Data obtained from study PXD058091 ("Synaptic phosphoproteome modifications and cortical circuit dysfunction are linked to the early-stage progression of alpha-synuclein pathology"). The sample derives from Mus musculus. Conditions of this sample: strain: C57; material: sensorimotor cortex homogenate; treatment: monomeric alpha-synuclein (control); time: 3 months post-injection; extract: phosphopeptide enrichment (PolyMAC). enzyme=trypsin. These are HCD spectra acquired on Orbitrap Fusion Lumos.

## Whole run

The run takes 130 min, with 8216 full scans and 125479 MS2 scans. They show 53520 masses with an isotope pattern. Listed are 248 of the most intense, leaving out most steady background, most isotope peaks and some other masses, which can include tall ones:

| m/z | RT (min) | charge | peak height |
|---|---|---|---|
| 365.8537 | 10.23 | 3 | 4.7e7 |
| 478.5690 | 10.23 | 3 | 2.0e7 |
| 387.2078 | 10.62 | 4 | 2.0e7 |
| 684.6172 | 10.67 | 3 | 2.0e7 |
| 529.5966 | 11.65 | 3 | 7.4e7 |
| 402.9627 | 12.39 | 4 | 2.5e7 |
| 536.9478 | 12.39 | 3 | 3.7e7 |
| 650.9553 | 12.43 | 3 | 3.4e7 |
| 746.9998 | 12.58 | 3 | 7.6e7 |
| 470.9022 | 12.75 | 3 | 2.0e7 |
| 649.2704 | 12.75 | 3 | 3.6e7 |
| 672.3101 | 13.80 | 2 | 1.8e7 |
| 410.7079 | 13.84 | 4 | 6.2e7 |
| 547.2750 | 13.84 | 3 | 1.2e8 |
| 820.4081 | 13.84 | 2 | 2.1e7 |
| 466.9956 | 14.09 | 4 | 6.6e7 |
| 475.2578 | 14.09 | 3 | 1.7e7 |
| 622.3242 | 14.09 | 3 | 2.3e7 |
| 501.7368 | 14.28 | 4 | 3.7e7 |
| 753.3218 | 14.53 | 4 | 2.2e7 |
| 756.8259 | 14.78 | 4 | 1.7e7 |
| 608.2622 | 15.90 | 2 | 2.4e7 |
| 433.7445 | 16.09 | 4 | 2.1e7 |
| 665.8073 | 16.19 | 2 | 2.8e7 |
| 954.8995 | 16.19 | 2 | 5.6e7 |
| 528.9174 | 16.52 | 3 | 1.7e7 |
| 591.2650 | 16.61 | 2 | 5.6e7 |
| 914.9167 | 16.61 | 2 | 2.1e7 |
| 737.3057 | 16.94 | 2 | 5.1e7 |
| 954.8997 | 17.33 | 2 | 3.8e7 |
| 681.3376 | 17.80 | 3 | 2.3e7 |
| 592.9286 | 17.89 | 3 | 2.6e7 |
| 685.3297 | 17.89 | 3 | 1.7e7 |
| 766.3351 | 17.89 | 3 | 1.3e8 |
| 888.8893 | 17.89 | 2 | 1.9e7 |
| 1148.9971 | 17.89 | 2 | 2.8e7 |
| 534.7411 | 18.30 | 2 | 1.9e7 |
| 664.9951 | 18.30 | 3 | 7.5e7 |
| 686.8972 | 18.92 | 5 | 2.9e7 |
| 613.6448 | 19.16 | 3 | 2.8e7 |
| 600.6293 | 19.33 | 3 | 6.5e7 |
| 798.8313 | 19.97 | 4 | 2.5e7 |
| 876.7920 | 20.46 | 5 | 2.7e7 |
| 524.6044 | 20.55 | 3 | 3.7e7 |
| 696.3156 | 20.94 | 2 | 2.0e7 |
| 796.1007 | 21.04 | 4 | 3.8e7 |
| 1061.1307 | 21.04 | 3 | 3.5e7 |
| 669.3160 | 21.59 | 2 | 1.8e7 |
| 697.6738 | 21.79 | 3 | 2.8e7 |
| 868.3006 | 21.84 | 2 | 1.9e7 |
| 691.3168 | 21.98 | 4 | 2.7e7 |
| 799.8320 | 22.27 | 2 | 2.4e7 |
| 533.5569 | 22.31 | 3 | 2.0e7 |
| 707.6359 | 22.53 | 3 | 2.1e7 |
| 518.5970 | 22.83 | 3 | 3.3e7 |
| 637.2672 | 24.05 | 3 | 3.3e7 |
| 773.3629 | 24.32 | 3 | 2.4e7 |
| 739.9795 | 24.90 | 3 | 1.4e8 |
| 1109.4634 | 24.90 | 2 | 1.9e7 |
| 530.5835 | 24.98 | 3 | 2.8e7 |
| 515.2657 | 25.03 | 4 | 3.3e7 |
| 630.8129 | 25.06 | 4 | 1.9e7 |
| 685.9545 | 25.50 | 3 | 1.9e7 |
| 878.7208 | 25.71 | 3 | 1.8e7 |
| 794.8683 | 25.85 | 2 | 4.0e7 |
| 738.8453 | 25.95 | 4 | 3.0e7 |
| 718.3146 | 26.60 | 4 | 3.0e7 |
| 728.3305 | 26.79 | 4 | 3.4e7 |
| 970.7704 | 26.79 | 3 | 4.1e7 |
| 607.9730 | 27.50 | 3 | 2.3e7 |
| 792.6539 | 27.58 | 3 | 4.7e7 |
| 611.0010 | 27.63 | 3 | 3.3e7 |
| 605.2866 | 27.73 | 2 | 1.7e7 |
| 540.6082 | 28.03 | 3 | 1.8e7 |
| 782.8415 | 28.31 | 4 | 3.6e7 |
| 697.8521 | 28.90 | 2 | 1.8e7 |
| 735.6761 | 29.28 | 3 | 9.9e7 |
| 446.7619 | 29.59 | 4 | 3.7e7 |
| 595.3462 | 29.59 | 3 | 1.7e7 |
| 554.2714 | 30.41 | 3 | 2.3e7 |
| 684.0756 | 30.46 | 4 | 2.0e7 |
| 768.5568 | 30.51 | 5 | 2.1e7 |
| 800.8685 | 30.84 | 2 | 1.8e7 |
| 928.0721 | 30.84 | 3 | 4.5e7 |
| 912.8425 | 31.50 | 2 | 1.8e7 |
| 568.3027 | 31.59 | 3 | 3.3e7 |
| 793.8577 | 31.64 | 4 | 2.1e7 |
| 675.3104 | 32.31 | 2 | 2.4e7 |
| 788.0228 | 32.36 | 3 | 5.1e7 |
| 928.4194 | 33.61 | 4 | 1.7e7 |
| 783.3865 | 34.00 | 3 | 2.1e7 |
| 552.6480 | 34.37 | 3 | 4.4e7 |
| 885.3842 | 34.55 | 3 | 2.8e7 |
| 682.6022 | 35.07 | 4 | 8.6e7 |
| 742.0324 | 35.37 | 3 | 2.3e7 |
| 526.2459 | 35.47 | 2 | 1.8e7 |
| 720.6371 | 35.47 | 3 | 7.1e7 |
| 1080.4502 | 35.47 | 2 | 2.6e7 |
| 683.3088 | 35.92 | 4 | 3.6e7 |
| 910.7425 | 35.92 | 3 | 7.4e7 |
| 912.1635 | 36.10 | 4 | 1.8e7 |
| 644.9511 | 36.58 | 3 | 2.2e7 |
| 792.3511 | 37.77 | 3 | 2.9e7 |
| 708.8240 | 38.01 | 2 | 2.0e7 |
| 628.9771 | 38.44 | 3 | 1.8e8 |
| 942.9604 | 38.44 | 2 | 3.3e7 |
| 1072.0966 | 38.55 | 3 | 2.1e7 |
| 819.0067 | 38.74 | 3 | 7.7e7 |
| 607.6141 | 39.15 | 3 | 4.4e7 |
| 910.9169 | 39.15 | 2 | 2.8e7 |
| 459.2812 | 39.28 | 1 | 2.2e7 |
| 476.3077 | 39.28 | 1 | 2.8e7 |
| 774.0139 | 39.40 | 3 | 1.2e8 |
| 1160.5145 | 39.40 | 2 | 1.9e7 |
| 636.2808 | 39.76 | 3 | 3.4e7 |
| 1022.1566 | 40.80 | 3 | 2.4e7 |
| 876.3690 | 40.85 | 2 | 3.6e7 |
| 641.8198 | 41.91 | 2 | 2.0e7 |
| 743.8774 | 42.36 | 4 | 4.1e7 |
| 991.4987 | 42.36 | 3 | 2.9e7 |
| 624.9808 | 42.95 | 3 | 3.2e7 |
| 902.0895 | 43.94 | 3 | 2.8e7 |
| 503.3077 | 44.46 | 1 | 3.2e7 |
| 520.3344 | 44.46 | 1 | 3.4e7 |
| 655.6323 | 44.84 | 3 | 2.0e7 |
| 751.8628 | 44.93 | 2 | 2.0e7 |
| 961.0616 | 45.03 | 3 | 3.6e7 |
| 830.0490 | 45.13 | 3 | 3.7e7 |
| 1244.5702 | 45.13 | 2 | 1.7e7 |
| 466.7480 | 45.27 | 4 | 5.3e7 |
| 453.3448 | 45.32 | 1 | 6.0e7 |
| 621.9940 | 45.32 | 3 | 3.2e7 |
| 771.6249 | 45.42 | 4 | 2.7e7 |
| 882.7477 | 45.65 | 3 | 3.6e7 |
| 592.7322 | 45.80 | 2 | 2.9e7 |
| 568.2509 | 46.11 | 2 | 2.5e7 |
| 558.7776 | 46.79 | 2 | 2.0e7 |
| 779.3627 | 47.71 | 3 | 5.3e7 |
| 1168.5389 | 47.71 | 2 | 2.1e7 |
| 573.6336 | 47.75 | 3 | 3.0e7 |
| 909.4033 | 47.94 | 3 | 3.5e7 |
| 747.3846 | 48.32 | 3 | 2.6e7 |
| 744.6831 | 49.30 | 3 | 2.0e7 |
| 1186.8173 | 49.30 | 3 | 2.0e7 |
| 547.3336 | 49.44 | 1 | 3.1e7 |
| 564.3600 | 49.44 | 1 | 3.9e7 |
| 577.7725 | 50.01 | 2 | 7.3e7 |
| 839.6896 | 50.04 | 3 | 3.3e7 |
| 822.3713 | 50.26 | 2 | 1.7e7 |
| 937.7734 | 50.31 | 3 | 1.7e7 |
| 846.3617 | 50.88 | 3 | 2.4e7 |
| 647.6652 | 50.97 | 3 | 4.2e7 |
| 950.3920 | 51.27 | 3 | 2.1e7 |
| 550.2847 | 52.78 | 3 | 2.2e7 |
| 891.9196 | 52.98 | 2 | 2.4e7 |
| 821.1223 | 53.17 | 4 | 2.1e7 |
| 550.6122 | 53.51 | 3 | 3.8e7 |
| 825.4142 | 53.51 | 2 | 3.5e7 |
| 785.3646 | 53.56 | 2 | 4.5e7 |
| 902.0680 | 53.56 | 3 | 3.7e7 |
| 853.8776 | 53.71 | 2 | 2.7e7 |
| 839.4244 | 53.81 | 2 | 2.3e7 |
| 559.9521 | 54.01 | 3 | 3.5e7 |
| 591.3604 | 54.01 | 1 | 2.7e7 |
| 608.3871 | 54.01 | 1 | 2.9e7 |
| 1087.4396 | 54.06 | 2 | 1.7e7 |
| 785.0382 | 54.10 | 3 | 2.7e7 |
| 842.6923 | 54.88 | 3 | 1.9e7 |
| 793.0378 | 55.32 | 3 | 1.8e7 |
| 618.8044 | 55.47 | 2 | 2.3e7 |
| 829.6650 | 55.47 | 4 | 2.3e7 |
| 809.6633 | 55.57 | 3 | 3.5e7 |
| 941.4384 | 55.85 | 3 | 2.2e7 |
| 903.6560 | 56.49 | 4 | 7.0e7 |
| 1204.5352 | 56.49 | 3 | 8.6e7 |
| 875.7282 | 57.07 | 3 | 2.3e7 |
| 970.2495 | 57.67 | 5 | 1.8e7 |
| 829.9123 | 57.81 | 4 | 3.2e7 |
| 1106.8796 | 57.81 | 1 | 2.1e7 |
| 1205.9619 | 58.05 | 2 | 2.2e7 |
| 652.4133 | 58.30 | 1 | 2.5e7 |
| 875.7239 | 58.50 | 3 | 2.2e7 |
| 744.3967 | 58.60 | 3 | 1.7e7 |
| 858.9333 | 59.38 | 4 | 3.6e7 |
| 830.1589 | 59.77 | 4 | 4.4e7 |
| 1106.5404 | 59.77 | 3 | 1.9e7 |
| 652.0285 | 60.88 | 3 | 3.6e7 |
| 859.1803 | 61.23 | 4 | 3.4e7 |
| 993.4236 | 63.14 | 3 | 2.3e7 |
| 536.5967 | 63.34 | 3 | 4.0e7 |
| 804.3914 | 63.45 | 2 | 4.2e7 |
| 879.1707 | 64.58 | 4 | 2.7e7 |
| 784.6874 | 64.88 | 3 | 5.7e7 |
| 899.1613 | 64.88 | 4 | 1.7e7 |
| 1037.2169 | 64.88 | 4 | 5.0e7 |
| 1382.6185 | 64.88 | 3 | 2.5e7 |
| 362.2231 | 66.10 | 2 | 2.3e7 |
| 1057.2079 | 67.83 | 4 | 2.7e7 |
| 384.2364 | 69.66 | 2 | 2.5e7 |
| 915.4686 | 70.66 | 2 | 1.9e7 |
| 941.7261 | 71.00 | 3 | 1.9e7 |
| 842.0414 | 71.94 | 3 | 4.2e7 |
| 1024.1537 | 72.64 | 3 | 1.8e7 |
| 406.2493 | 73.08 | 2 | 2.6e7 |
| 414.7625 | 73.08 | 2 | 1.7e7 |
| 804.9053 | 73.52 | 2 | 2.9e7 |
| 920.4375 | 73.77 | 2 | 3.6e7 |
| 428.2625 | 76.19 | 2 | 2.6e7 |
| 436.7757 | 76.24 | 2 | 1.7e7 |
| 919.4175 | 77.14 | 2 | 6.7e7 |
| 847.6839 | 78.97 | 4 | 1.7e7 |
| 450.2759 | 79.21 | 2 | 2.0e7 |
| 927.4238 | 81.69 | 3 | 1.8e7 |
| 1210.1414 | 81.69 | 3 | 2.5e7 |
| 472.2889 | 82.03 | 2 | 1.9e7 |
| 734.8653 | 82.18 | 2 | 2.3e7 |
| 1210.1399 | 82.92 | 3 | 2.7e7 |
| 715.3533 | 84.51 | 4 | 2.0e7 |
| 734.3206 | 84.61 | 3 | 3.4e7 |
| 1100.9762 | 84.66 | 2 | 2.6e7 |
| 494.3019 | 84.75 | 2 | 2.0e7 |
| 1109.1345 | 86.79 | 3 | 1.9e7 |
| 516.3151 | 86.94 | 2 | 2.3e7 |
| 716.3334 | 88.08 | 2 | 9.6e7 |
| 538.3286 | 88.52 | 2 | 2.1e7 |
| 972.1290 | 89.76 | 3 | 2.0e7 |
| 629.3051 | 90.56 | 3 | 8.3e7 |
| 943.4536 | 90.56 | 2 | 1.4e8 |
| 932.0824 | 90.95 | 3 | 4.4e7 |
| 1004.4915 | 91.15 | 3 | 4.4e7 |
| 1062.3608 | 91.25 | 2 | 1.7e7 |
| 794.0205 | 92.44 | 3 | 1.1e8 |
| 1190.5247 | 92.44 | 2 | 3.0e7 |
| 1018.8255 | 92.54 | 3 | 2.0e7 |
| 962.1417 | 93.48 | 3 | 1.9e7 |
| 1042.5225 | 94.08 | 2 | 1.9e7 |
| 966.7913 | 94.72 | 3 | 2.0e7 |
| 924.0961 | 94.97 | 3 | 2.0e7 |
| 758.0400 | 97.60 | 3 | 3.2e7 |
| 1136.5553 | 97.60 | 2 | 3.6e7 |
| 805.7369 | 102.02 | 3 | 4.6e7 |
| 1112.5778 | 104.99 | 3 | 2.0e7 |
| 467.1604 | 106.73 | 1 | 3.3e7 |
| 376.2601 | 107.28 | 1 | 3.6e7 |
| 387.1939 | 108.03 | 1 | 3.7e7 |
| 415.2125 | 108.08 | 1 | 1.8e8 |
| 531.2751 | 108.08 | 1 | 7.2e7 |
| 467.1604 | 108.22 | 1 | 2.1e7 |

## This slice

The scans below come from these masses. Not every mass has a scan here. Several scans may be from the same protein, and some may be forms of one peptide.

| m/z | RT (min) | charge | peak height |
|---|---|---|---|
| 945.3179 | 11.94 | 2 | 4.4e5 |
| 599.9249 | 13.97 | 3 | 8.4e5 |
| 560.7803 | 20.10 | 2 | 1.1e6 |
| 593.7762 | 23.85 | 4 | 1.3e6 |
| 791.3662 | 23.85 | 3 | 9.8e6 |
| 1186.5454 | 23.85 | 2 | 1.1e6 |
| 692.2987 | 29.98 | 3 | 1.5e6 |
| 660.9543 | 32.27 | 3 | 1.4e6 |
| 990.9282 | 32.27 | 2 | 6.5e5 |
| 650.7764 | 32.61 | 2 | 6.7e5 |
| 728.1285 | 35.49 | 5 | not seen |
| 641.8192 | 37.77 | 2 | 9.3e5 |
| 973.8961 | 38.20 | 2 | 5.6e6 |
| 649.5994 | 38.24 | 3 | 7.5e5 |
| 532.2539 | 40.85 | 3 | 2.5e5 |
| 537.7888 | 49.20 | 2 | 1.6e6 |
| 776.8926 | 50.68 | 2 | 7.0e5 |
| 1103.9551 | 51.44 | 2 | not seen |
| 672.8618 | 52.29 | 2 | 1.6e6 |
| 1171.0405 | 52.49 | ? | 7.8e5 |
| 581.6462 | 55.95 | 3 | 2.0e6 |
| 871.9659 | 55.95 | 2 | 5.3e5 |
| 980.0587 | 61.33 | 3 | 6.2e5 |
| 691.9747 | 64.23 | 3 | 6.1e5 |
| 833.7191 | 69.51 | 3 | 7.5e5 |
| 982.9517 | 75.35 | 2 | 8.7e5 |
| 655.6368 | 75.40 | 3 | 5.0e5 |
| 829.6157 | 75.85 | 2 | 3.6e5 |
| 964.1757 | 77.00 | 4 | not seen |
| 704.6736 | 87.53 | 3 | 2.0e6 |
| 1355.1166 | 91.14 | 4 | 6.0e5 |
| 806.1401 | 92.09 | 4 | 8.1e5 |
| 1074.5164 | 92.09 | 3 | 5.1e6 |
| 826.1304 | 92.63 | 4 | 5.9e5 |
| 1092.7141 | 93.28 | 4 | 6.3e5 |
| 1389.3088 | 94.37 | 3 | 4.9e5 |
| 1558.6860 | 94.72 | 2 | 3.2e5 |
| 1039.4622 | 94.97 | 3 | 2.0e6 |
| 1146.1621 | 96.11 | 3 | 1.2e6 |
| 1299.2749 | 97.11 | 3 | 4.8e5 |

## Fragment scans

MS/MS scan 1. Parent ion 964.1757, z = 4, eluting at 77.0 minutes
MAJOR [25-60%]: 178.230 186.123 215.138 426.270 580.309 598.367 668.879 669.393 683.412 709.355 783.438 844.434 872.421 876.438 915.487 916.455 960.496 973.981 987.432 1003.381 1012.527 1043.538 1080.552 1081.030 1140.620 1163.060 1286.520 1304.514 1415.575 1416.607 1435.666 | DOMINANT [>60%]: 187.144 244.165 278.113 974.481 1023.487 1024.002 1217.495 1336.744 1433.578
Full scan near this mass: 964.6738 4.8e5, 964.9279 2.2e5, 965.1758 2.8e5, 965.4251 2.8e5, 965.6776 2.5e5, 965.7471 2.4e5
Fragment assignments: 244.165: y2, 215.138: b2, 580.309: b5, 709.355: b6, 872.421: b7, 987.432: b8, 1217.495: b10, 1304.514: b11, 1433.578: b12, 426.270: y4-H3PO4, 683.412: y6-H3PO4, 1012.527: y9-H3PO4, 1140.620: y10-H3PO4, 1336.744: y12-H3PO4, 668.879: y12-H3PO4^2, 916.455: y16-H3PO4^2, 973.981: y17-H3PO4^2, 1080.552: y19-H3PO4^2, 1286.520: b11-H2O, 1415.575: b12-H2O, 187.144: a2, 278.113: int YN, 974.481: y17-H3PO4^2 isotope
Peptide call: TLLDHEYDDDSEYNVDSYNMPVKDVDKELS(+79.97)PK (prob. 0.99)

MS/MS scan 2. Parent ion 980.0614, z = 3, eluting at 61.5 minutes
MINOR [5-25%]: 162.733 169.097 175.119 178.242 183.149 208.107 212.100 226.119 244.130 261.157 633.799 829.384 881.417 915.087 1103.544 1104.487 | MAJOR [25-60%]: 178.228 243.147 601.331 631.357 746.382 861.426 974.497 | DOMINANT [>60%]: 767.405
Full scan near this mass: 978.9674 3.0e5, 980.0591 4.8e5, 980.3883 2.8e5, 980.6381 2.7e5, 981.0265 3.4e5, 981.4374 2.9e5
Fragment assignments: 261.157: y2, 631.357: y5, 746.382: y6, 974.497: y8, 1103.544: y9, 633.799: y10^2, 243.147: b2, 244.130: y2-NH3, 226.119: b2-NH3
Peptide call: KNTFTAWS(+79.97)EEDS(+79.97)DYEIDDRDVNK picked at isotope +1 (prob. 0.20); alternatively KNT(+79.97)FTAWS(+79.97)EEDSDYEIDDRDVNK picked at isotope +1 (prob. 0.15); alternatively KNT(+79.97)FTAWSEEDS(+79.97)DYEIDDRDVNK picked at isotope +1 (prob. 0.15); alternatively KNTFT(+79.97)AWSEEDS(+79.97)DYEIDDRDVNK picked at isotope +1 (prob. 0.15)
The peaks do not settle the modification site.

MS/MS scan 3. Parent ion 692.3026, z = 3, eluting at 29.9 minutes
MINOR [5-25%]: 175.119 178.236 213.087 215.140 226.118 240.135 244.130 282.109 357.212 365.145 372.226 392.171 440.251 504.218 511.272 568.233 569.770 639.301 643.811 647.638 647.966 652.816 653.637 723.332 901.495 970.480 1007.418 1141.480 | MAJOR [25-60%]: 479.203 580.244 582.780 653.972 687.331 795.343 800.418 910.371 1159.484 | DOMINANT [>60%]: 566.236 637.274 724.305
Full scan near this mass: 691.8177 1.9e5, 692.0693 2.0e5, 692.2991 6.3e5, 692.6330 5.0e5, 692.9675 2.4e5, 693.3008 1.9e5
Fragment assignments: 175.119: y1, 392.171: y3, 479.203: y4, 566.236: y5, 637.274: y6, 724.305: y7, 795.343: y8, 910.371: y9, 1007.418: y10, 504.218: y10^2, 244.130: b2, 357.212: b3, 687.331: b7, 800.418: b8, 226.118: b2-H2O, 440.251: b4-H2O, 970.480: b10-H3PO4, 213.087: int PD, 215.140: int LT
Peptide call: KDLTGGDLTS(+79.97)PDASASSC(+57.02)GR (prob. 0.65); alternatively KDLTGGDLT(+79.97)SPDASASSC(+57.02)GR (prob. 0.25)
The peaks do not settle the modification site.

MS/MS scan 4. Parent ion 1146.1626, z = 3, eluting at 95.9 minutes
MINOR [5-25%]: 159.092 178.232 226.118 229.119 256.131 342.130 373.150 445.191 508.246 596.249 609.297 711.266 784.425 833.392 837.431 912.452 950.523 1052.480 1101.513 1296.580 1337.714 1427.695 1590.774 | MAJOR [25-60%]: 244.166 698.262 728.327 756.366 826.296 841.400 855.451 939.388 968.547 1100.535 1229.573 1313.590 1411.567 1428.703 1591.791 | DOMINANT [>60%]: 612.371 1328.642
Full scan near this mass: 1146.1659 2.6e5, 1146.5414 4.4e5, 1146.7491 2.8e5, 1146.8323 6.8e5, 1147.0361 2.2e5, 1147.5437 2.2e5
Fragment assignments: 244.166: y2, 596.249: y5, 711.266: y6, 826.296: y7, 939.388: y8, 1052.480: y9, 1411.567: y12, 256.131: b3, 784.425: b8, 855.451: b9, 968.547: b10, 728.327: y7-H3PO4, 841.400: y8-H3PO4, 1313.590: y12-H3PO4, 950.523: b10-H2O, 229.119: int LD
Peptide call: TPGLSQSLALSSDES(+79.97)LDMIDDEILDDGQS(+79.97)PK (prob. 0.55); alternatively TPGLSQSLALSS(+79.97)DESLDMIDDEILDDGQS(+79.97)PK (prob. 0.25); alternatively TPGLSQSLALS(+79.97)SDESLDMIDDEILDDGQS(+79.97)PK (prob. 0.05)
The peaks do not settle the modification site.
Probably mixed in: WGEAGAEYVVESTGVFTTMEK (2+, m/z 1146.03): 373.150: b3, 508.246: y4, 609.297: y5, 756.366: y6, 912.452: y8, 1100.535: y10, 1229.573: y11, 1328.642: y12, 1590.774: y14

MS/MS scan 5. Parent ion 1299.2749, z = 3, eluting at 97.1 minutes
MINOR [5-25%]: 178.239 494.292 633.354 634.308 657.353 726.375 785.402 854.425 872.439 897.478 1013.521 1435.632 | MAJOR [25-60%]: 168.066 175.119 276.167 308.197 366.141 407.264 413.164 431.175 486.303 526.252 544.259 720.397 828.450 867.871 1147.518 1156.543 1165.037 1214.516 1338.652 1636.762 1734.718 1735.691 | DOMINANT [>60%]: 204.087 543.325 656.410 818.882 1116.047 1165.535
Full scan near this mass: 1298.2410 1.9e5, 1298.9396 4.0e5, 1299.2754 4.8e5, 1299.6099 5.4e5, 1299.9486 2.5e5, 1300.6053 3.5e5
Fragment assignments: 175.119: y1, 276.167: y2, 486.303: y4, 543.325: y5, 656.410: y6, 828.450: y8, 431.175: b4, 544.259: b5, 657.353: b6, 785.402: b7, 872.439: b8, 897.478: y9-H3PO4, 1435.632: y14-H3PO4, 1734.718: y17-H3PO4, 867.871: y17-H3PO4^2, 1165.037: y23-H3PO4^2, 413.164: b4-H2O, 526.252: b5-H2O, 854.425: b8-H2O, 308.197: int PPL, 407.264: int PPLV, 1165.535: y23-H3PO4^2 isotope
Peptide call: ETEALLQSIGISPEPPLVSTPSDAGS(+79.97)QDS(+79.97)GDLGPLTR picked at isotope +1 (prob. 0.80); alternatively ETEALLQSIGISPEPPLVSTPS(+79.97)DAGSQDS(+79.97)GDLGPLTR picked at isotope +1 (prob. 0.05)
The peaks do not settle the modification site.

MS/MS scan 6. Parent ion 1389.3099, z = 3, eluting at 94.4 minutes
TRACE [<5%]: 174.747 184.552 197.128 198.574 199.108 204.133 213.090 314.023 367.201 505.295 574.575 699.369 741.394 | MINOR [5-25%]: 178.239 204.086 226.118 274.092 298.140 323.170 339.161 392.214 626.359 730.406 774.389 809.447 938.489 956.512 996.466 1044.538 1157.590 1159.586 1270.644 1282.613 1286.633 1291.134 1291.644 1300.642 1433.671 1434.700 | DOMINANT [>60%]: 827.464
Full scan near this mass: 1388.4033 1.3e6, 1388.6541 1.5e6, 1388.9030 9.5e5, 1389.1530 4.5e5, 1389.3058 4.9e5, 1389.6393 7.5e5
Fragment assignments: 204.133: y2, 392.214: y4, 505.295: y5, 730.406: y8, 827.464: y9, 956.512: y10, 1157.590: y12, 1286.633: y13, 1433.671: y14, 1291.644: y25^2, 809.447: y9-H2O, 938.489: y10-H2O, 1282.613: y25-H2O^2, 199.108: int PT, 226.118: int PGA, 323.170: int PPGA
Peptide call: GSSDSLDSLS(+79.97)PRTEAVS(+79.97)PTVSQLSAVFENSEPPGALTSGK picked at isotope +1 (prob. 0.10); alternatively GSSDS(+79.97)LDSLSPRTEAVS(+79.97)PTVSQLSAVFENSEPPGALTSGK picked at isotope +1 (prob. 0.05); alternatively GSS(+79.97)DSLDSLSPRTEAVS(+79.97)PTVSQLSAVFENSEPPGALTSGK picked at isotope +1 (prob. 0.05); alternatively GS(+79.97)SDSLDSLSPRTEAVS(+79.97)PTVSQLSAVFENSEPPGALTSGK picked at isotope +1 (prob. 0.05)
The peaks do not settle the modification site.

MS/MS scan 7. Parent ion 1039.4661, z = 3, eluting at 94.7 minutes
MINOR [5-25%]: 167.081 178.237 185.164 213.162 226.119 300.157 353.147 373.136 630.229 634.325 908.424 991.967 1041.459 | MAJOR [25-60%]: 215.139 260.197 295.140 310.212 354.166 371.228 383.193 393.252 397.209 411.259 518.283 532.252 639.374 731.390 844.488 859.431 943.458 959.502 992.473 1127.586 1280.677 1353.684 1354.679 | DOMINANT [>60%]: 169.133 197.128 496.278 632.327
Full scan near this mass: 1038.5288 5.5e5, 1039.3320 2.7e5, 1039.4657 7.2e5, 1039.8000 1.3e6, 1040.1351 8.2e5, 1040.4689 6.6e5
Fragment assignments: 260.197: y2, 518.283: y4, 632.327: y5, 731.390: y6, 844.488: y7, 959.502: y8, 300.157: b3, 397.209: b4, 496.278: b5, 371.228: y3-H2O, 1127.586: y10-H3PO4, 1353.684: y12-H3PO4, 310.212: int LPV, 373.136: int NEE, 411.259: int PVIT, 639.374: int PVITID, 1354.679: y12-H3PO4 isotope
Peptide call: ADLPVITIDPAS(+79.97)PQS(+79.97)PES(+79.97)VDLVNEELK (prob. 0.50); alternatively ADLPVIT(+79.97)IDPASPQS(+79.97)PES(+79.97)VDLVNEELK (prob. 0.15); alternatively ADLPVIT(+79.97)IDPAS(+79.97)PQSPES(+79.97)VDLVNEELK (prob. 0.10)
The peaks do not settle the modification site.

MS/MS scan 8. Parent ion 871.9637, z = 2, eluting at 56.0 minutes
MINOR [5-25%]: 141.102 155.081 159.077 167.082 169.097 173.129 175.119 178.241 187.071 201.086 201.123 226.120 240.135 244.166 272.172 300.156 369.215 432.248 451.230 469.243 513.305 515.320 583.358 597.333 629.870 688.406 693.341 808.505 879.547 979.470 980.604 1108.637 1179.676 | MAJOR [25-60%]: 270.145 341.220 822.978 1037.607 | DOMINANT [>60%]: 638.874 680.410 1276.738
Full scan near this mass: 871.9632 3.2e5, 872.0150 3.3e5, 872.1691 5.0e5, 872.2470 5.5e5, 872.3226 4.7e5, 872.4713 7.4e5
Fragment assignments: 175.119: y1, 272.172: y2, 583.358: y5, 680.410: y6, 808.505: y7, 879.547: y8, 1037.607: y10, 1108.637: y11, 1179.676: y12, 1276.738: y13, 638.874: y13^2, 688.406: y14^2, 201.123: b2, 629.870: y13-H2O^2, 270.145: b3-H3PO4, 369.215: b4-H3PO4, 173.129: a2, 822.978: p-H3PO4^2, 141.102: int PA-CO, 159.077: int GT, 169.097: int PA, 240.135: int PAA, 469.243: int PAAGTA
Peptide call: SLS(+79.97)VPAAGTAKPPTLPR (prob. 0.85); alternatively S(+79.97)LSVPAAGTAKPPTLPR (prob. 0.10)
The peaks do not settle the modification site.

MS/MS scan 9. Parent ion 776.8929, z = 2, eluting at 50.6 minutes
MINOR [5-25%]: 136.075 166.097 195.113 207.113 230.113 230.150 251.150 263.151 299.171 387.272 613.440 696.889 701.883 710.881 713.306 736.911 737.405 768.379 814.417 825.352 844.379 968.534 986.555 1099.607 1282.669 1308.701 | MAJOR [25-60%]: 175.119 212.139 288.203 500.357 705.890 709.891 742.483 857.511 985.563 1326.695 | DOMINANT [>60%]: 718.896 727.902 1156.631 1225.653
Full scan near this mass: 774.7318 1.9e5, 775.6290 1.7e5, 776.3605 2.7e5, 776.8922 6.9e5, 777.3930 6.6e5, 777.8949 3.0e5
Fragment assignments: 175.119: y1, 288.203: y2, 387.272: y3, 500.357: y4, 613.440: y5, 742.483: y6, 857.511: y7, 985.563: y8, 1099.607: y9, 1156.631: y10, 230.150: b2, 968.534: y8-NH3, 1225.653: y11-H3PO4, 1326.695: y12-H3PO4, 212.139: b2-H2O, 299.171: b3-H3PO4, 727.902: p-H3PO4^2, 768.379: p-NH3^2
Peptide call: KTS(+79.97)GNQDEILVIR (prob. 0.98)

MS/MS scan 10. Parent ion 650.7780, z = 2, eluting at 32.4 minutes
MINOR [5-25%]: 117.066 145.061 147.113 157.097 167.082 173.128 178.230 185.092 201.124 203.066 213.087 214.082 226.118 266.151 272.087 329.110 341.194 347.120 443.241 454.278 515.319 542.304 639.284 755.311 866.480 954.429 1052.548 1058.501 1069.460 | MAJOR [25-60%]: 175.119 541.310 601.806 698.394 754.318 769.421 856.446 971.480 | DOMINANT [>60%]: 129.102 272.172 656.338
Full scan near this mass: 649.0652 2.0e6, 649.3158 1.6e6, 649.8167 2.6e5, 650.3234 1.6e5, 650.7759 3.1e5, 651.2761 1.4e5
Fragment assignments: 175.119: y1, 272.172: y2, 639.284: y5, 754.318: y6, 954.429: y8, 1069.460: y9, 145.061: b2, 347.120: b4, 341.194: y3-H3PO4, 454.278: y4-H3PO4, 541.310: y5-H3PO4, 656.338: y6-H3PO4, 769.421: y7-H3PO4, 856.446: y8-H3PO4, 971.480: y9-H3PO4, 214.082: b3-H2O, 329.110: b4-H2O, 117.066: a2, 173.128: int SL-CO, 201.124: int SL, 203.066: int SD
Peptide call: GSSDSLDSLS(+79.97)PR (prob. 0.99)

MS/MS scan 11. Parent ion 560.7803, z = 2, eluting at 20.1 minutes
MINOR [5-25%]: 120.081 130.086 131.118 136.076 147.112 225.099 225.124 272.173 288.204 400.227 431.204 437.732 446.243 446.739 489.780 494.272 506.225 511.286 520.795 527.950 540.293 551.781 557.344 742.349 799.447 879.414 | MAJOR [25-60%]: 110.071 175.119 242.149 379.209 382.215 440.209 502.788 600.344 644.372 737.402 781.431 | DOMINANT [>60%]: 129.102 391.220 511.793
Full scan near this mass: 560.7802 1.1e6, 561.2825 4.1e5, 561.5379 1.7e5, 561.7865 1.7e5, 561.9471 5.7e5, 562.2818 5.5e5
Fragment assignments: 175.119: y1, 288.204: y2, 742.349: y6, 879.414: y7, 440.209: y7^2, 242.149: b2, 379.209: b3, 557.344: y5-H3PO4, 644.372: y6-H3PO4, 781.431: y7-H3PO4, 391.220: y7-H3PO4^2, 431.204: y7-H2O^2, 225.124: b2-NH3, 511.793: p-H3PO4^2, 551.781: p-H2O^2, 225.099: int HS, 110.071: immonium H
Peptide call: LQHSTS(+79.97)VLR (prob. 0.55); alternatively LQHST(+79.97)SVLR (prob. 0.35); alternatively LQHS(+79.97)TSVLR (prob. 0.05)
The peaks do not settle the modification site.

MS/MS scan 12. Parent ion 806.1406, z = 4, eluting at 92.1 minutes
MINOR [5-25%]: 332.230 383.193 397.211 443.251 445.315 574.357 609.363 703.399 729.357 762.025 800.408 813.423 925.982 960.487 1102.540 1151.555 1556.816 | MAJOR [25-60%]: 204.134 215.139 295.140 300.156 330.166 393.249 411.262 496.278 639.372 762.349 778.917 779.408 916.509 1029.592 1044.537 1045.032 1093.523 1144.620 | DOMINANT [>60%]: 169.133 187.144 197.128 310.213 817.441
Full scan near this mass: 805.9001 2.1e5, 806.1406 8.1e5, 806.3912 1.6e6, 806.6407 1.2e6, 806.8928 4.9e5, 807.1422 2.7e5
Fragment assignments: 204.134: y2, 332.230: y3, 445.315: y4, 574.357: y5, 703.399: y6, 817.441: y7, 916.509: y8, 1029.592: y9, 1144.620: y10, 1556.816: y14, 778.917: y14^2, 300.156: b3, 397.211: b4, 496.278: b5, 609.363: b6, 800.408: y7-NH3, 813.423: y15-H3PO4^2, 925.982: y17-H3PO4^2, 1093.523: y20-H3PO4^2, 169.133: int PV-CO, 187.144: int IT-CO, 197.128: int PV, 215.139: int IT, 310.213: int LPV, 330.166: int TID, 411.262: int PVIT, 443.251: int ITID, 639.372: int PVITID
Peptide call: ADLPVITIDPAS(+79.97)PQS(+79.97)PESVDLVNEELKGK (prob. 0.98)

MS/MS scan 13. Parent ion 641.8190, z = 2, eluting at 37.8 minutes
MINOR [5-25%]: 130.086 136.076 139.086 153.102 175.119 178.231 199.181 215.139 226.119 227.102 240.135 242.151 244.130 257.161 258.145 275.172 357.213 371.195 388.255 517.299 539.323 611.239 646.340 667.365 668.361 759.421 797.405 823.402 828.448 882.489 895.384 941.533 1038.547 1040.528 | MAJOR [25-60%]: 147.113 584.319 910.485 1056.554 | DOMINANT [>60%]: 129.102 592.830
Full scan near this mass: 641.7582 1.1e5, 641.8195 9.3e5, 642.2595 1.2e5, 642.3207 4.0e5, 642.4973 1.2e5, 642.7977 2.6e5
Fragment assignments: 147.113: y1, 275.172: y2, 388.255: y3, 517.299: y4, 646.340: y5, 759.421: y6, 244.130: b2, 357.213: b3, 895.384: b7, 129.102: y1-H2O, 130.086: y1-NH3, 257.161: y2-H2O, 258.145: y2-NH3, 828.448: y7-H3PO4, 941.533: y8-H3PO4, 1056.554: y9-H3PO4, 226.119: b2-H2O, 227.102: b2-NH3, 539.323: b5-H3PO4, 668.361: b6-H3PO4, 797.405: b7-H3PO4, 910.485: b8-H3PO4, 1038.547: b9-H3PO4, 592.830: p-H3PO4^2, 242.151: int IQ, 371.195: int EIQ
Peptide call: KDLS(+79.97)LEEIQK (prob. 0.99)

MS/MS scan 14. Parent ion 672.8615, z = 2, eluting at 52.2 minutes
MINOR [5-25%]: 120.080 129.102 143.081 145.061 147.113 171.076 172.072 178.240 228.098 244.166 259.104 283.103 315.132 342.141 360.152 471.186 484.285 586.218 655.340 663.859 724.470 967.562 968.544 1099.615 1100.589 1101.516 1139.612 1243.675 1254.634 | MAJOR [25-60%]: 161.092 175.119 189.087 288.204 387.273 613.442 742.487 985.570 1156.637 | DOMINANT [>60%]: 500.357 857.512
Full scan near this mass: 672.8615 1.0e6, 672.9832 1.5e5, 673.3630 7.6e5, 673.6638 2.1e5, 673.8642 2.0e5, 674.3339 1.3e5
Compared with scan 9, this peptide measures about 208.06 Da lighter. The peaks in common include that scan's y3, y4, y5, y6, y7, y8, y9 and y10.
Fragment assignments: 175.119: y1, 288.204: y2, 387.273: y3, 500.357: y4, 613.442: y5, 742.487: y6, 857.512: y7, 985.570: y8, 1099.615: y9, 1156.637: y10, 1243.675: y11, 189.087: b2, 360.152: b4, 724.470: y6-H2O, 967.562: y8-H2O, 968.544: y8-NH3, 484.285: y8-H2O^2, 1139.612: y10-NH3, 171.076: b2-H2O, 228.098: b3-H2O, 342.141: b4-H2O, 471.186: b5-NH3, 586.218: b6-NH3, 161.092: a2, 663.859: p-H2O^2, 145.061: int SG, 172.072: int GN, 259.104: int SGN
Peptide call: TSGNQDEILVIR (prob. 0.99)

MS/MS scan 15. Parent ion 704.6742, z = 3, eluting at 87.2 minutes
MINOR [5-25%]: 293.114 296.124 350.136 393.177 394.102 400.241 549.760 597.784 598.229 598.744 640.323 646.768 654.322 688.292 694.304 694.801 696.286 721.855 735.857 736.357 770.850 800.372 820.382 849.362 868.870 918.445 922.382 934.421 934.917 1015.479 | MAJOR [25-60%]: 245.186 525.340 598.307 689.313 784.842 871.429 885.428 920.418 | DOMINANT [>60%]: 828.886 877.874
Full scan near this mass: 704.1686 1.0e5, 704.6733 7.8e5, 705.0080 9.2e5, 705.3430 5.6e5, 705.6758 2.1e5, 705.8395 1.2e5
Fragment assignments: 245.186: y2, 400.241: b3, 696.286: b5, 922.382: b7, 646.768: b11^2, 784.842: b13^2, 849.362: b14^2, 877.874: b15^2, 934.421: b16^2, 598.307: b5-H3PO4, 597.784: b11-H3PO4^2, 654.322: b12-H3PO4^2, 694.304: b12-H2O^2, 694.801: b12-NH3^2, 735.857: b13-H3PO4^2, 800.372: b14-H3PO4^2, 828.886: b15-H3PO4^2, 868.870: b15-H2O^2, 885.428: b16-H3PO4^2, 293.114: int YE, 350.136: int YEG, 394.102: int ES(+79.97)P, 736.357: b13-H3PO4^2 isotope, 934.917: b16^2 isotope
Peptide call: SRRES(+79.97)PESEGPIYEGLIL (prob. 0.95)

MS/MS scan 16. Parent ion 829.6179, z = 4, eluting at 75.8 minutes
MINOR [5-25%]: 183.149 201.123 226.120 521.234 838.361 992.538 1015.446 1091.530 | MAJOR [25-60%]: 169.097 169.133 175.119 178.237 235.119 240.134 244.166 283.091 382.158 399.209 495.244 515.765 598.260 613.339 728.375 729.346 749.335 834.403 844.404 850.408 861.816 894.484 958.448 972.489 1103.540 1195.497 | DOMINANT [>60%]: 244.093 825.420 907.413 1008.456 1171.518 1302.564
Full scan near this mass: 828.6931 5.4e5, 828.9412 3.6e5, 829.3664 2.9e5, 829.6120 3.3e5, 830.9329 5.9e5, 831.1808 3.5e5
Fragment assignments: 175.119: y1, 399.209: y3, 613.339: y5, 728.375: y6, 825.420: y7, 972.489: y8, 1015.446: y17^2, 1302.564: b24-H3PO4^2
Peptide call: ASDPHLGTLS(+79.97)PEDSELETHDMFPDTIHSR picked at isotope +1 (prob. 0.55); alternatively AS(+79.97)DPHLGTLSPEDSELETHDMFPDTIHSR picked at isotope +1 (prob. 0.25); alternatively ASDPHLGT(+79.97)LSPEDSELETHDMFPDTIHSR picked at isotope +1 (prob. 0.10)
The peaks do not settle the modification site.

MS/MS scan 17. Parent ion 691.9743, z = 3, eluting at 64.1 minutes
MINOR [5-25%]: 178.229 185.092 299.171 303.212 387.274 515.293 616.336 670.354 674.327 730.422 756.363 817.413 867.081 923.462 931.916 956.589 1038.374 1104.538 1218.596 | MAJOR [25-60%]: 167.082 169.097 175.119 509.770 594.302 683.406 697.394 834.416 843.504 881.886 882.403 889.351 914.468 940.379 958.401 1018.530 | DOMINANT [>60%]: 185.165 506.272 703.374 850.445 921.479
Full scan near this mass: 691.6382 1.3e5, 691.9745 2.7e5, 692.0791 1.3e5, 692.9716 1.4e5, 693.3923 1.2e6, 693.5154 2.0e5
Fragment assignments: 175.119: y1, 387.274: y3, 616.336: y5, 703.374: y6, 850.445: y7, 921.479: y8, 1018.530: y9, 509.770: y9^2, 958.401: b8-H3PO4, 1038.374: b8-H2O
Peptide call: ETRNS(+79.97)WDSPAFSNDVIR (prob. 0.55); alternatively ET(+79.97)RNSWDSPAFSNDVIR (prob. 0.25); alternatively ETRNSWDS(+79.97)PAFSNDVIR (prob. 0.10)
The peaks do not settle the modification site.

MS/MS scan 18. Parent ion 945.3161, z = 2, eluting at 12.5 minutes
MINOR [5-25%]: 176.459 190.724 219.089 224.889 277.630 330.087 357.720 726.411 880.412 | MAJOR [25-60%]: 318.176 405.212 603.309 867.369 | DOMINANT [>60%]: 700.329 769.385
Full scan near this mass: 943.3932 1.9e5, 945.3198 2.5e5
Fragment assignments: 318.176: y4, 405.212: y5, 603.309: y7, 867.369: y9, 769.385: y9-H3PO4
Peptide call: S(+79.97)QS(+79.97)SDTEQPS(+79.97)PTSGGGK (prob. 0.20); alternatively S(+79.97)QSS(+79.97)DTEQPS(+79.97)PTSGGGK (prob. 0.20); alternatively SQS(+79.97)S(+79.97)DTEQPS(+79.97)PTSGGGK (prob. 0.15); alternatively S(+79.97)QSSDT(+79.97)EQPS(+79.97)PTSGGGK (prob. 0.15)
The peaks do not settle the modification site.

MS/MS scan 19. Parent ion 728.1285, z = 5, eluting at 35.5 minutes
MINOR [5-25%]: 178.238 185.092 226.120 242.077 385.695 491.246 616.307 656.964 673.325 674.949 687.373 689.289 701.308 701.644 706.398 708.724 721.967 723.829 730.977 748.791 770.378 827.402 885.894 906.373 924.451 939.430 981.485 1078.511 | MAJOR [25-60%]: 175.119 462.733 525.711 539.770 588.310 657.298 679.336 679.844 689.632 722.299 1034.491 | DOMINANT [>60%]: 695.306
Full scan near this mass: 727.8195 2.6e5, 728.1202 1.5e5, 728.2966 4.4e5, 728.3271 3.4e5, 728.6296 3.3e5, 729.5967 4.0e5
Fragment assignments: 175.119: y1, 616.307: y6, 673.325: y7, 770.378: y8, 385.695: y8^2, 827.402: y9, 924.451: y10, 462.733: y10^2, 981.485: y11, 491.246: y11^2, 1078.511: y12, 539.770: y12^2, 674.949: b19^3, 730.977: b21^3, 885.894: b17-H3PO4^2, 226.120: int GPA
Peptide call: RDSDMAS(+79.97)HIQQPGGHGNPGPAPSPSPGPGPGPGASER (prob. 0.45); alternatively RDS(+79.97)DMASHIQQPGGHGNPGPAPSPSPGPGPGPGASER (prob. 0.35)
The peaks do not settle the modification site.

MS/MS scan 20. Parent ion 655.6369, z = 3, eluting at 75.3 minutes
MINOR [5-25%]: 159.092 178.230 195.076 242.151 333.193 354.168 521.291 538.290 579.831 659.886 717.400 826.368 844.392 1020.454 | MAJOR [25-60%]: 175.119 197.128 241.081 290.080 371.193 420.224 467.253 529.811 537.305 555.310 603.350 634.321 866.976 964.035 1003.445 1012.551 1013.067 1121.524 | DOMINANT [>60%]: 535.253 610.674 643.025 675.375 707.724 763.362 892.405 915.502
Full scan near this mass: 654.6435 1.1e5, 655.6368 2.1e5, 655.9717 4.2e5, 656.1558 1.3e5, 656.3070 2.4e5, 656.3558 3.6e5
Fragment assignments: 333.193: y2, 420.224: y3, 535.253: y4, 634.321: y5, 763.362: y6, 892.405: y7, 1020.454: y8, 1121.524: y9, 242.151: b2, 371.193: b3, 555.310: b5, 844.392: b7, 1003.445: y8-NH3, 354.168: b3-NH3, 467.253: b4-NH3, 537.305: b5-H2O, 538.290: b5-NH3, 826.368: b7-H2O, 290.080: int C(+57.02)E, 159.092: immonium W
Peptide call: QLELAC(+57.02)ETQEEVDSWK (prob. 0.99)

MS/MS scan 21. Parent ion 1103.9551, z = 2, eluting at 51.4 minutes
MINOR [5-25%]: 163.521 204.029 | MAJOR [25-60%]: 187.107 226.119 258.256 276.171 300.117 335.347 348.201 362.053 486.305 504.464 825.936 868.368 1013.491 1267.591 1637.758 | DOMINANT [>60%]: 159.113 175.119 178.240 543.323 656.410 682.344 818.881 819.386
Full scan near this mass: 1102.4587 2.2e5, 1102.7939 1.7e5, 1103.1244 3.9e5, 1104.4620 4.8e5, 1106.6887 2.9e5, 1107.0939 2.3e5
Fragment assignments: 175.119: y1, 276.171: y2, 486.305: y4, 543.323: y5, 656.410: y6, 187.107: b2, 868.368: y17-NH3^2, 159.113: a2, 300.117: int PSD
Peptide call: SVST(+79.97)PSDAGSQDS(+79.97)GDLGPLTR (prob. 0.15); alternatively SVSTPSDAGS(+79.97)QDS(+79.97)GDLGPLTR (prob. 0.15); alternatively SVST(+79.97)PSDAGS(+79.97)QDSGDLGPLTR (prob. 0.10); alternatively SVSTPS(+79.97)DAGSQDS(+79.97)GDLGPLTR (prob. 0.10)
The peaks do not settle the modification site.

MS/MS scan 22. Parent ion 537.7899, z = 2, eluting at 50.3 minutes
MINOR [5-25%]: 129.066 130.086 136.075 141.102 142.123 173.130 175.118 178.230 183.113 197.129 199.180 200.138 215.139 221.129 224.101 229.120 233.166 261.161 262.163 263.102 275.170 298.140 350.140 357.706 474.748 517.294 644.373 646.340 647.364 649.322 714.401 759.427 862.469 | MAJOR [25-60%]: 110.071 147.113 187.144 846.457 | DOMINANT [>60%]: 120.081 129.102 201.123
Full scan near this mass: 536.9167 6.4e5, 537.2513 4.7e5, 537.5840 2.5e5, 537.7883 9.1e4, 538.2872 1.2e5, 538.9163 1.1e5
Compared with scan 13, this peptide measures about 208.06 Da lighter. Shared peaks include scan 13's y1, y2, y4, y5 and y6.
Fragment assignments: 147.113: y1, 275.170: y2, 517.294: y4, 646.340: y5, 759.427: y6, 846.457: y7, 229.120: b2, 129.102: y1-H2O, 130.086: y1-NH3, 298.140: b3-H2O, 201.123: a2
Peptide call: DLSLEEIQK (prob. 0.99)

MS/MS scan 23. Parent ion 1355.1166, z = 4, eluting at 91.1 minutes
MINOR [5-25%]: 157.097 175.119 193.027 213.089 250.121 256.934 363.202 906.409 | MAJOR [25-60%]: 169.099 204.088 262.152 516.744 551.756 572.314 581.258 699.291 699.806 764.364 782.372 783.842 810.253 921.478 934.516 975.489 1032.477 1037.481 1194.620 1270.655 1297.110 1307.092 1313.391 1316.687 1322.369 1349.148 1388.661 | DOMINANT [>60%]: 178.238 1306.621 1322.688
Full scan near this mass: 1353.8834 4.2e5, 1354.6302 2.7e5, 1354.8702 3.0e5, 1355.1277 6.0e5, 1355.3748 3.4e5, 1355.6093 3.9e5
Fragment assignments: none made
Peptide call: unknown

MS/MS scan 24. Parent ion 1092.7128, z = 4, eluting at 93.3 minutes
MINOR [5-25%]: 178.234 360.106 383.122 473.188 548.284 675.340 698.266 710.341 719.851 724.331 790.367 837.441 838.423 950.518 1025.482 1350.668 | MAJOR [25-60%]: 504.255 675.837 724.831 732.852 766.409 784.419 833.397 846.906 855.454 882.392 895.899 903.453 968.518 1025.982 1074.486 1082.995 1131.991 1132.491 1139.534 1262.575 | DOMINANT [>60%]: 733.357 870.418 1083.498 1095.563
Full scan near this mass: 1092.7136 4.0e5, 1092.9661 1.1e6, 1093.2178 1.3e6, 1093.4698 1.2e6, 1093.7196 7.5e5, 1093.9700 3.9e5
Fragment assignments: 504.255: y4, 733.357: y6, 870.418: y7, 1095.563: y9, 548.284: y9^2, 1262.575: y10, 724.331: y12^2, 895.899: y15^2, 1074.486: y18^2, 1131.991: y19^2, 784.419: b8, 855.454: b9, 675.340: y12-H3PO4^2, 732.852: y13-H3PO4^2, 790.367: y14-H3PO4^2, 846.906: y15-H3PO4^2, 903.453: y16-H3PO4^2, 1025.482: y18-H3PO4^2, 1082.995: y19-H3PO4^2, 1139.534: y20-H3PO4^2, 766.409: b8-H2O, 837.441: b9-H2O, 838.423: b9-NH3, 950.518: b10-H2O, 360.106: int DDE, 473.188: int IDDE, 724.831: y12^2 isotope, 1025.982: y18-H3PO4^2 isotope, 1083.498: y19-H3PO4^2 isotope, 1132.491: y19^2 isotope
Peptide call: TPGLSQSLALSS(+79.97)DES(+79.97)LDMIDDEILDDGQS(+79.97)PKHTQSQNR (prob. 0.40); alternatively TPGLSQSLALS(+79.97)SDES(+79.97)LDMIDDEILDDGQS(+79.97)PKHTQSQNR (prob. 0.20); alternatively TPGLSQSLALS(+79.97)S(+79.97)DESLDMIDDEILDDGQS(+79.97)PKHTQSQNR (prob. 0.20)
The peaks do not settle the modification site.

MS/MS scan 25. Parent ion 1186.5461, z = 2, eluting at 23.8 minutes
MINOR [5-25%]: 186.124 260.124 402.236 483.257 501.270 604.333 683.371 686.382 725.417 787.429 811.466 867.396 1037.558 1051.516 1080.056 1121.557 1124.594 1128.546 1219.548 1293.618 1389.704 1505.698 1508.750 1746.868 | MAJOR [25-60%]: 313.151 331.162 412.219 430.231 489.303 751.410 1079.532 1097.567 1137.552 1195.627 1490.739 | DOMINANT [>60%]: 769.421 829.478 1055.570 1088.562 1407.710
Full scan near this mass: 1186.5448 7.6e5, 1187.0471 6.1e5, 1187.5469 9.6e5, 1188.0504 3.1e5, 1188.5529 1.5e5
Fragment assignments: 489.303: y4, 604.333: y5, 829.478: y7, 1055.570: y9, 1293.618: y11, 1505.698: y13, 260.124: b3, 331.162: b4, 430.231: b5, 501.270: b6, 686.382: b8, 867.396: b9, 811.466: y7-H2O, 1037.558: y9-H2O, 1124.594: y10-H3PO4, 1195.627: y11-H3PO4, 1407.710: y13-H3PO4, 1051.516: y20-H3PO4^2, 313.151: b4-H2O, 412.219: b5-H2O, 483.257: b6-H2O, 769.421: b9-H3PO4, 1219.548: b13-H3PO4, 402.236: a5, 1137.552: p-H3PO4^2, 186.124: int GK, 683.371: int PKDQTL
Peptide call: TASAVAGKT(+79.97)PDAS(+79.97)PEPKDQTLK (prob. 0.99)

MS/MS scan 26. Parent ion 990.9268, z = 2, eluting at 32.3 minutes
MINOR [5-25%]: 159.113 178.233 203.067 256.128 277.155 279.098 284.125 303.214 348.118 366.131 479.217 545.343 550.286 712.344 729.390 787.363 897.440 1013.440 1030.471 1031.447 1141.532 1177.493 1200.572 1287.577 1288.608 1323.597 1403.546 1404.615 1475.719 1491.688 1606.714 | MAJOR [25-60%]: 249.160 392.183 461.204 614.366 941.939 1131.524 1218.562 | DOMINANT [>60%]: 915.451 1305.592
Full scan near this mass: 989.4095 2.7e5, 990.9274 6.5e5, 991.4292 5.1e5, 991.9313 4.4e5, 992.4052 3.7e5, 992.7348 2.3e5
Fragment assignments: 303.214: y2, 545.343: y4, 712.344: y5, 1013.440: y8, 1403.546: y12, 277.155: b2, 392.183: b3, 479.217: b4, 614.366: y5-H3PO4, 729.390: y6-H3PO4, 915.451: y8-H3PO4, 1030.471: y9-H3PO4, 1131.524: y10-H3PO4, 1218.562: y11-H3PO4, 1305.592: y12-H3PO4, 1491.688: y14-H3PO4, 1606.714: y15-H3PO4, 461.204: b4-H2O, 249.160: a2, 941.939: p-H3PO4^2, 203.067: int DS, 279.098: int YD, 348.118: int YDS-H2O, 366.131: int YDS
Peptide call: LYDSVSSTDGEDS(+79.97)LERK (prob. 0.99)

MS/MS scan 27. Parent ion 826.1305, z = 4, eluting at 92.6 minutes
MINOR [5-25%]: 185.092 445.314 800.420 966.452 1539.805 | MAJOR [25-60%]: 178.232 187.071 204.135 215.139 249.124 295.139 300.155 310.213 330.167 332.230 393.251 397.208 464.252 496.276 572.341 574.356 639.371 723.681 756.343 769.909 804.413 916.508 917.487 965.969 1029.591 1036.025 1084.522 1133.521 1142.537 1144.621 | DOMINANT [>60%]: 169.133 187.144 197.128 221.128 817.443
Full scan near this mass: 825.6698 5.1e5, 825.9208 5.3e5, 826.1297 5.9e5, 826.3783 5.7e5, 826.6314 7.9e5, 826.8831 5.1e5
Relative to scan 12, this peptide measures about 79.96 Da heavier. The peaks in common include that scan's y2, y3, y4, y5, y7, y8, y9 and y10.
Fragment assignments: 204.135: y2, 332.230: y3, 445.314: y4, 574.356: y5, 817.443: y7, 916.508: y8, 1029.591: y9, 1144.621: y10, 187.071: b2, 300.155: b3, 397.208: b4, 496.276: b5, 800.420: y7-NH3, 769.909: y14-H3PO4^2, 965.969: y17-H3PO4^2, 310.213: int LPV, 330.167: int TID, 639.371: int PVITID
Peptide call: ADLPVITIDPAS(+79.97)PQS(+79.97)PES(+79.97)VDLVNEELKGK (prob. 0.80); alternatively ADLPVIT(+79.97)IDPASPQS(+79.97)PES(+79.97)VDLVNEELKGK (prob. 0.05)
The peaks do not settle the modification site.

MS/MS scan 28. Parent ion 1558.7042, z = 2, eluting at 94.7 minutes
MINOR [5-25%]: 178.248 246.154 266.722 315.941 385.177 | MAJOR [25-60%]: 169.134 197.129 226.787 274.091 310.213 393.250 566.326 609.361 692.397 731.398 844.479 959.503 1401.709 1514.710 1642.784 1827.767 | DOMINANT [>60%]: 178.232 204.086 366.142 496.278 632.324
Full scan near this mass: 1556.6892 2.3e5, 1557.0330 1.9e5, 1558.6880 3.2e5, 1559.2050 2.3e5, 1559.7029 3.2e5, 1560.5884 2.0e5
Fragment assignments: 632.324: y5, 731.398: y6, 844.479: y7, 959.503: y8, 496.278: b5, 609.361: b6, 692.397: b7-H2O, 310.213: int LPV
Peptide call: ADLPVITIDPAS(+79.97)PQS(+79.97)PES(+79.97)VDLVNEELK (prob. 0.35); alternatively ADLPVIT(+79.97)IDPAS(+79.97)PQS(+79.97)PESVDLVNEELK (prob. 0.10); alternatively ADLPVIT(+79.97)IDPASPQS(+79.97)PES(+79.97)VDLVNEELK (prob. 0.05)
The peaks do not settle the modification site.

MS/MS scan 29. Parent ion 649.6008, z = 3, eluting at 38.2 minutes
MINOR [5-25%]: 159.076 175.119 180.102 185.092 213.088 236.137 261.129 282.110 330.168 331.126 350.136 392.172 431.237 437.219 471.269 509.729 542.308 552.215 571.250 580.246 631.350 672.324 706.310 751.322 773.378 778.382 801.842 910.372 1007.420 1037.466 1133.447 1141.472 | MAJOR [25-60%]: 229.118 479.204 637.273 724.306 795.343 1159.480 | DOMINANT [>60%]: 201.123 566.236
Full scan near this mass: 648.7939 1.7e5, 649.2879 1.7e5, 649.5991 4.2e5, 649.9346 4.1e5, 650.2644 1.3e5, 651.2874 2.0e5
Fragment assignments: 175.119: y1, 392.172: y3, 479.204: y4, 566.236: y5, 637.273: y6, 724.306: y7, 795.343: y8, 910.372: y9, 1007.420: y10, 229.118: b2, 330.168: b3, 672.324: b7, 773.378: b8, 201.123: a2, 159.076: int TG, 185.092: int PD-CO, 213.088: int PD, 331.126: int TGGD
Peptide call: DLTGGDLTS(+79.97)PDASASSC(+57.02)GR (prob. 0.95); alternatively DLTGGDLT(+79.97)SPDASASSC(+57.02)GR (prob. 0.05)
The peaks do not settle the modification site.

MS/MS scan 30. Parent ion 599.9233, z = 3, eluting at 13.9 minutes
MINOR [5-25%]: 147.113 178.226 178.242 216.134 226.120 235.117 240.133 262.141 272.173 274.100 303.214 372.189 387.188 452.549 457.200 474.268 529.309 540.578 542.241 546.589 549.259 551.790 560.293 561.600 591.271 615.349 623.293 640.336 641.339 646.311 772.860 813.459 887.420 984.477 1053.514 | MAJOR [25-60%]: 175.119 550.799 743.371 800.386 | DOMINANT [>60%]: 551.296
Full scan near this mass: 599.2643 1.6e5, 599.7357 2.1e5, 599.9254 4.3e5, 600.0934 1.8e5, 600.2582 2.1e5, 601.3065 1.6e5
Fragment assignments: 175.119: y1, 474.268: y4, 646.311: y6, 743.371: y7, 372.189: y7^2, 800.386: y8, 887.420: y9, 984.477: y10, 235.117: b2, 1053.514: y11-H3PO4
Peptide call: HPSHSTS(+79.97)PSGPGDEVAR (prob. 0.55); alternatively HPS(+79.97)HSTSPSGPGDEVAR (prob. 0.20); alternatively HPSHS(+79.97)TSPSGPGDEVAR (prob. 0.15); alternatively HPSHST(+79.97)SPSGPGDEVAR (prob. 0.05)
The peaks do not settle the modification site.

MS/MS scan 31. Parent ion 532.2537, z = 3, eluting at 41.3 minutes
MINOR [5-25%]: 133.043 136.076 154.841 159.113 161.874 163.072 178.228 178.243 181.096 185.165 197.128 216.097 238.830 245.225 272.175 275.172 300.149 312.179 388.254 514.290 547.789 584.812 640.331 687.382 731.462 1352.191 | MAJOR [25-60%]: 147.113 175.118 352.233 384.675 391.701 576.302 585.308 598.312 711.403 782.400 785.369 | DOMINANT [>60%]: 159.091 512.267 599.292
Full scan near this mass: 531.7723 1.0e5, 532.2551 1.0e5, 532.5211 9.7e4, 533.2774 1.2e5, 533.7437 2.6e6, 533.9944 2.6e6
Fragment assignments: none made
Peptide call: no peptide assigned

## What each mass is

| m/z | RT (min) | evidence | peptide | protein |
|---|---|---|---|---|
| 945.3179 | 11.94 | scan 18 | S(+79.97)QS(+79.97)SDTEQPS(+79.97)PTSGGGK (only a guess) | Eif4b, if the peptide is right |
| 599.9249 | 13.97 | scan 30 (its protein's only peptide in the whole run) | HPSHSTS(+79.97)PSGPGDEVAR (site uncertain) | Arfip2 (rests on one peptide) |
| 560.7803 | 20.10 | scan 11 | LQHSTS(+79.97)VLR (site uncertain) | Iqsec1 |
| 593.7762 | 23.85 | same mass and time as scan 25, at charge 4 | TASAVAGKT(+79.97)PDAS(+79.97)PEPKDQTLK | Psmd1 |
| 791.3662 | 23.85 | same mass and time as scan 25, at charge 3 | TASAVAGKT(+79.97)PDAS(+79.97)PEPKDQTLK | Psmd1 |
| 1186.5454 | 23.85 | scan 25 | TASAVAGKT(+79.97)PDAS(+79.97)PEPKDQTLK | Psmd1 |
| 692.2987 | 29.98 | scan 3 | KDLTGGDLTS(+79.97)PDASASSC(+57.02)GR (site uncertain) | Ppp1r9a |
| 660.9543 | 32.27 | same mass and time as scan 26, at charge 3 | LYDSVSSTDGEDS(+79.97)LERK | Ppp1r9a |
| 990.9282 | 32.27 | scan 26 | LYDSVSSTDGEDS(+79.97)LERK | Ppp1r9a |
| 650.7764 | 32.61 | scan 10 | GSSDSLDSLS(+79.97)PR | Ppp1r9a |
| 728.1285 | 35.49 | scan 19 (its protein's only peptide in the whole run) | RDSDMAS(+79.97)HIQQPGGHGNPGPAPSPSPGPGPGPGASER (only a guess) | Slc7a10, if the peptide is right (rests on one peptide) |
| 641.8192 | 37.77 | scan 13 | KDLS(+79.97)LEEIQK | Stmn1 (or a close relative) |
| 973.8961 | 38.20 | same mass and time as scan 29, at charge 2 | DLTGGDLTS(+79.97)PDASASSC(+57.02)GR (site uncertain) | Ppp1r9a |
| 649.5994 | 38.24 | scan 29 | DLTGGDLTS(+79.97)PDASASSC(+57.02)GR (site uncertain) | Ppp1r9a |
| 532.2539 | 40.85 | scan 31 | unknown | - |
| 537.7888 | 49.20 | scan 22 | DLSLEEIQK | Stmn1 (or a close relative) |
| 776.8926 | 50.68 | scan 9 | KTS(+79.97)GNQDEILVIR | Dnm1 |
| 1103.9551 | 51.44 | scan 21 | SVST(+79.97)PSDAGSQDS(+79.97)GDLGPLTR (only a guess) | Dync1i1, if the peptide is right |
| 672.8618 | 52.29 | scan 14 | TSGNQDEILVIR | Dnm1 |
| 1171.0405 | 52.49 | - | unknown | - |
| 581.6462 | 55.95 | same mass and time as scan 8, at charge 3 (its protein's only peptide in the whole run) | SLS(+79.97)VPAAGTAKPPTLPR (site uncertain) | Tsc2 (or a close relative) (rests on one peptide) |
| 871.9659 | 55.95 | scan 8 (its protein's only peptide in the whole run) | SLS(+79.97)VPAAGTAKPPTLPR (site uncertain) | Tsc2 (or a close relative) (rests on one peptide) |
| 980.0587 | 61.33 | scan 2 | KNTFTAWS(+79.97)EEDS(+79.97)DYEIDDRDVNK picked at isotope +1 (only a guess) | Larp1, if the peptide is right |
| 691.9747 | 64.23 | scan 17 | ETRNS(+79.97)WDSPAFSNDVIR (site uncertain) | Iqsec1 |
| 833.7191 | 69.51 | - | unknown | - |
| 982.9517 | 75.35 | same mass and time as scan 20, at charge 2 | QLELAC(+57.02)ETQEEVDSWK | Dnm1 |
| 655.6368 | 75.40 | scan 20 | QLELAC(+57.02)ETQEEVDSWK | Dnm1 |
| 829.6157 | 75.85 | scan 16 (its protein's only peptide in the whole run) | ASDPHLGTLS(+79.97)PEDSELETHDMFPDTIHSR picked at isotope +1 (site uncertain) | Map4k2 (rests on one peptide) |
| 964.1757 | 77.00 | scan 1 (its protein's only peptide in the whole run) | TLLDHEYDDDSEYNVDSYNMPVKDVDKELS(+79.97)PK | Clvs2 (rests on one peptide) |
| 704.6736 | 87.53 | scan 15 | SRRES(+79.97)PESEGPIYEGLIL | Vps35 |
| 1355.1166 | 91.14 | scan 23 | unknown | - |
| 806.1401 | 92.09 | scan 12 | ADLPVITIDPAS(+79.97)PQS(+79.97)PESVDLVNEELKGK | Slc9a1 |
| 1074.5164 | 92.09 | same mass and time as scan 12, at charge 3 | ADLPVITIDPAS(+79.97)PQS(+79.97)PESVDLVNEELKGK | Slc9a1 |
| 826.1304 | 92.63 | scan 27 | ADLPVITIDPAS(+79.97)PQS(+79.97)PES(+79.97)VDLVNEELKGK (site uncertain) | Slc9a1 |
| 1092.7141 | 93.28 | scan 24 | TPGLSQSLALSS(+79.97)DES(+79.97)LDMIDDEILDDGQS(+79.97)PKHTQSQNR (only a guess) | Ppp1r9a, if the peptide is right |
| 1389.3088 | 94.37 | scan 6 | GSSDSLDSLS(+79.97)PRTEAVS(+79.97)PTVSQLSAVFENSEPPGALTSGK picked at isotope +1 (only a guess) | Ppp1r9a, if the peptide is right |
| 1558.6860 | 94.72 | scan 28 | ADLPVITIDPAS(+79.97)PQS(+79.97)PES(+79.97)VDLVNEELK (only a guess) | Slc9a1, if the peptide is right |
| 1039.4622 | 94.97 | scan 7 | ADLPVITIDPAS(+79.97)PQS(+79.97)PES(+79.97)VDLVNEELK (uncertain) | Slc9a1, if the peptide is right |
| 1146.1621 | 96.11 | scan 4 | TPGLSQSLALSSDES(+79.97)LDMIDDEILDDGQS(+79.97)PK (site uncertain) | Ppp1r9a |
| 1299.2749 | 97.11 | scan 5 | ETEALLQSIGISPEPPLVSTPSDAGS(+79.97)QDS(+79.97)GDLGPLTR picked at isotope +1 (site uncertain) | a variant or close relative of Dync1i1 |

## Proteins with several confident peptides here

- Scans 3, 4, 10, 26 and 29: 5 peptides of Neurabin-1 (Ppp1r9a, Q7TN74). These scans cover residues 183-194, 363-382, 904-920 and 947-977 of its 1095 residues. Scans 6 and 24 may belong here too.
- Scans 9, 14 and 20: 3 peptides of Dynamin-1 (Dnm1, P39053). These scans cover residues 510-522 and 602-617 of its 867 residues.
- Scans 11 and 17: 2 peptides of IQ motif and SEC7 domain-containing protein 1 (Iqsec1, Q8R0S2). These scans cover residues 83-91 and 506-522 of its 961 residues.
- Scans 13 and 22: 2 peptides of Stathmin (Stmn1, P54227). These scans cover residues 43-52 of its 149 residues. Each could also come from a close relative.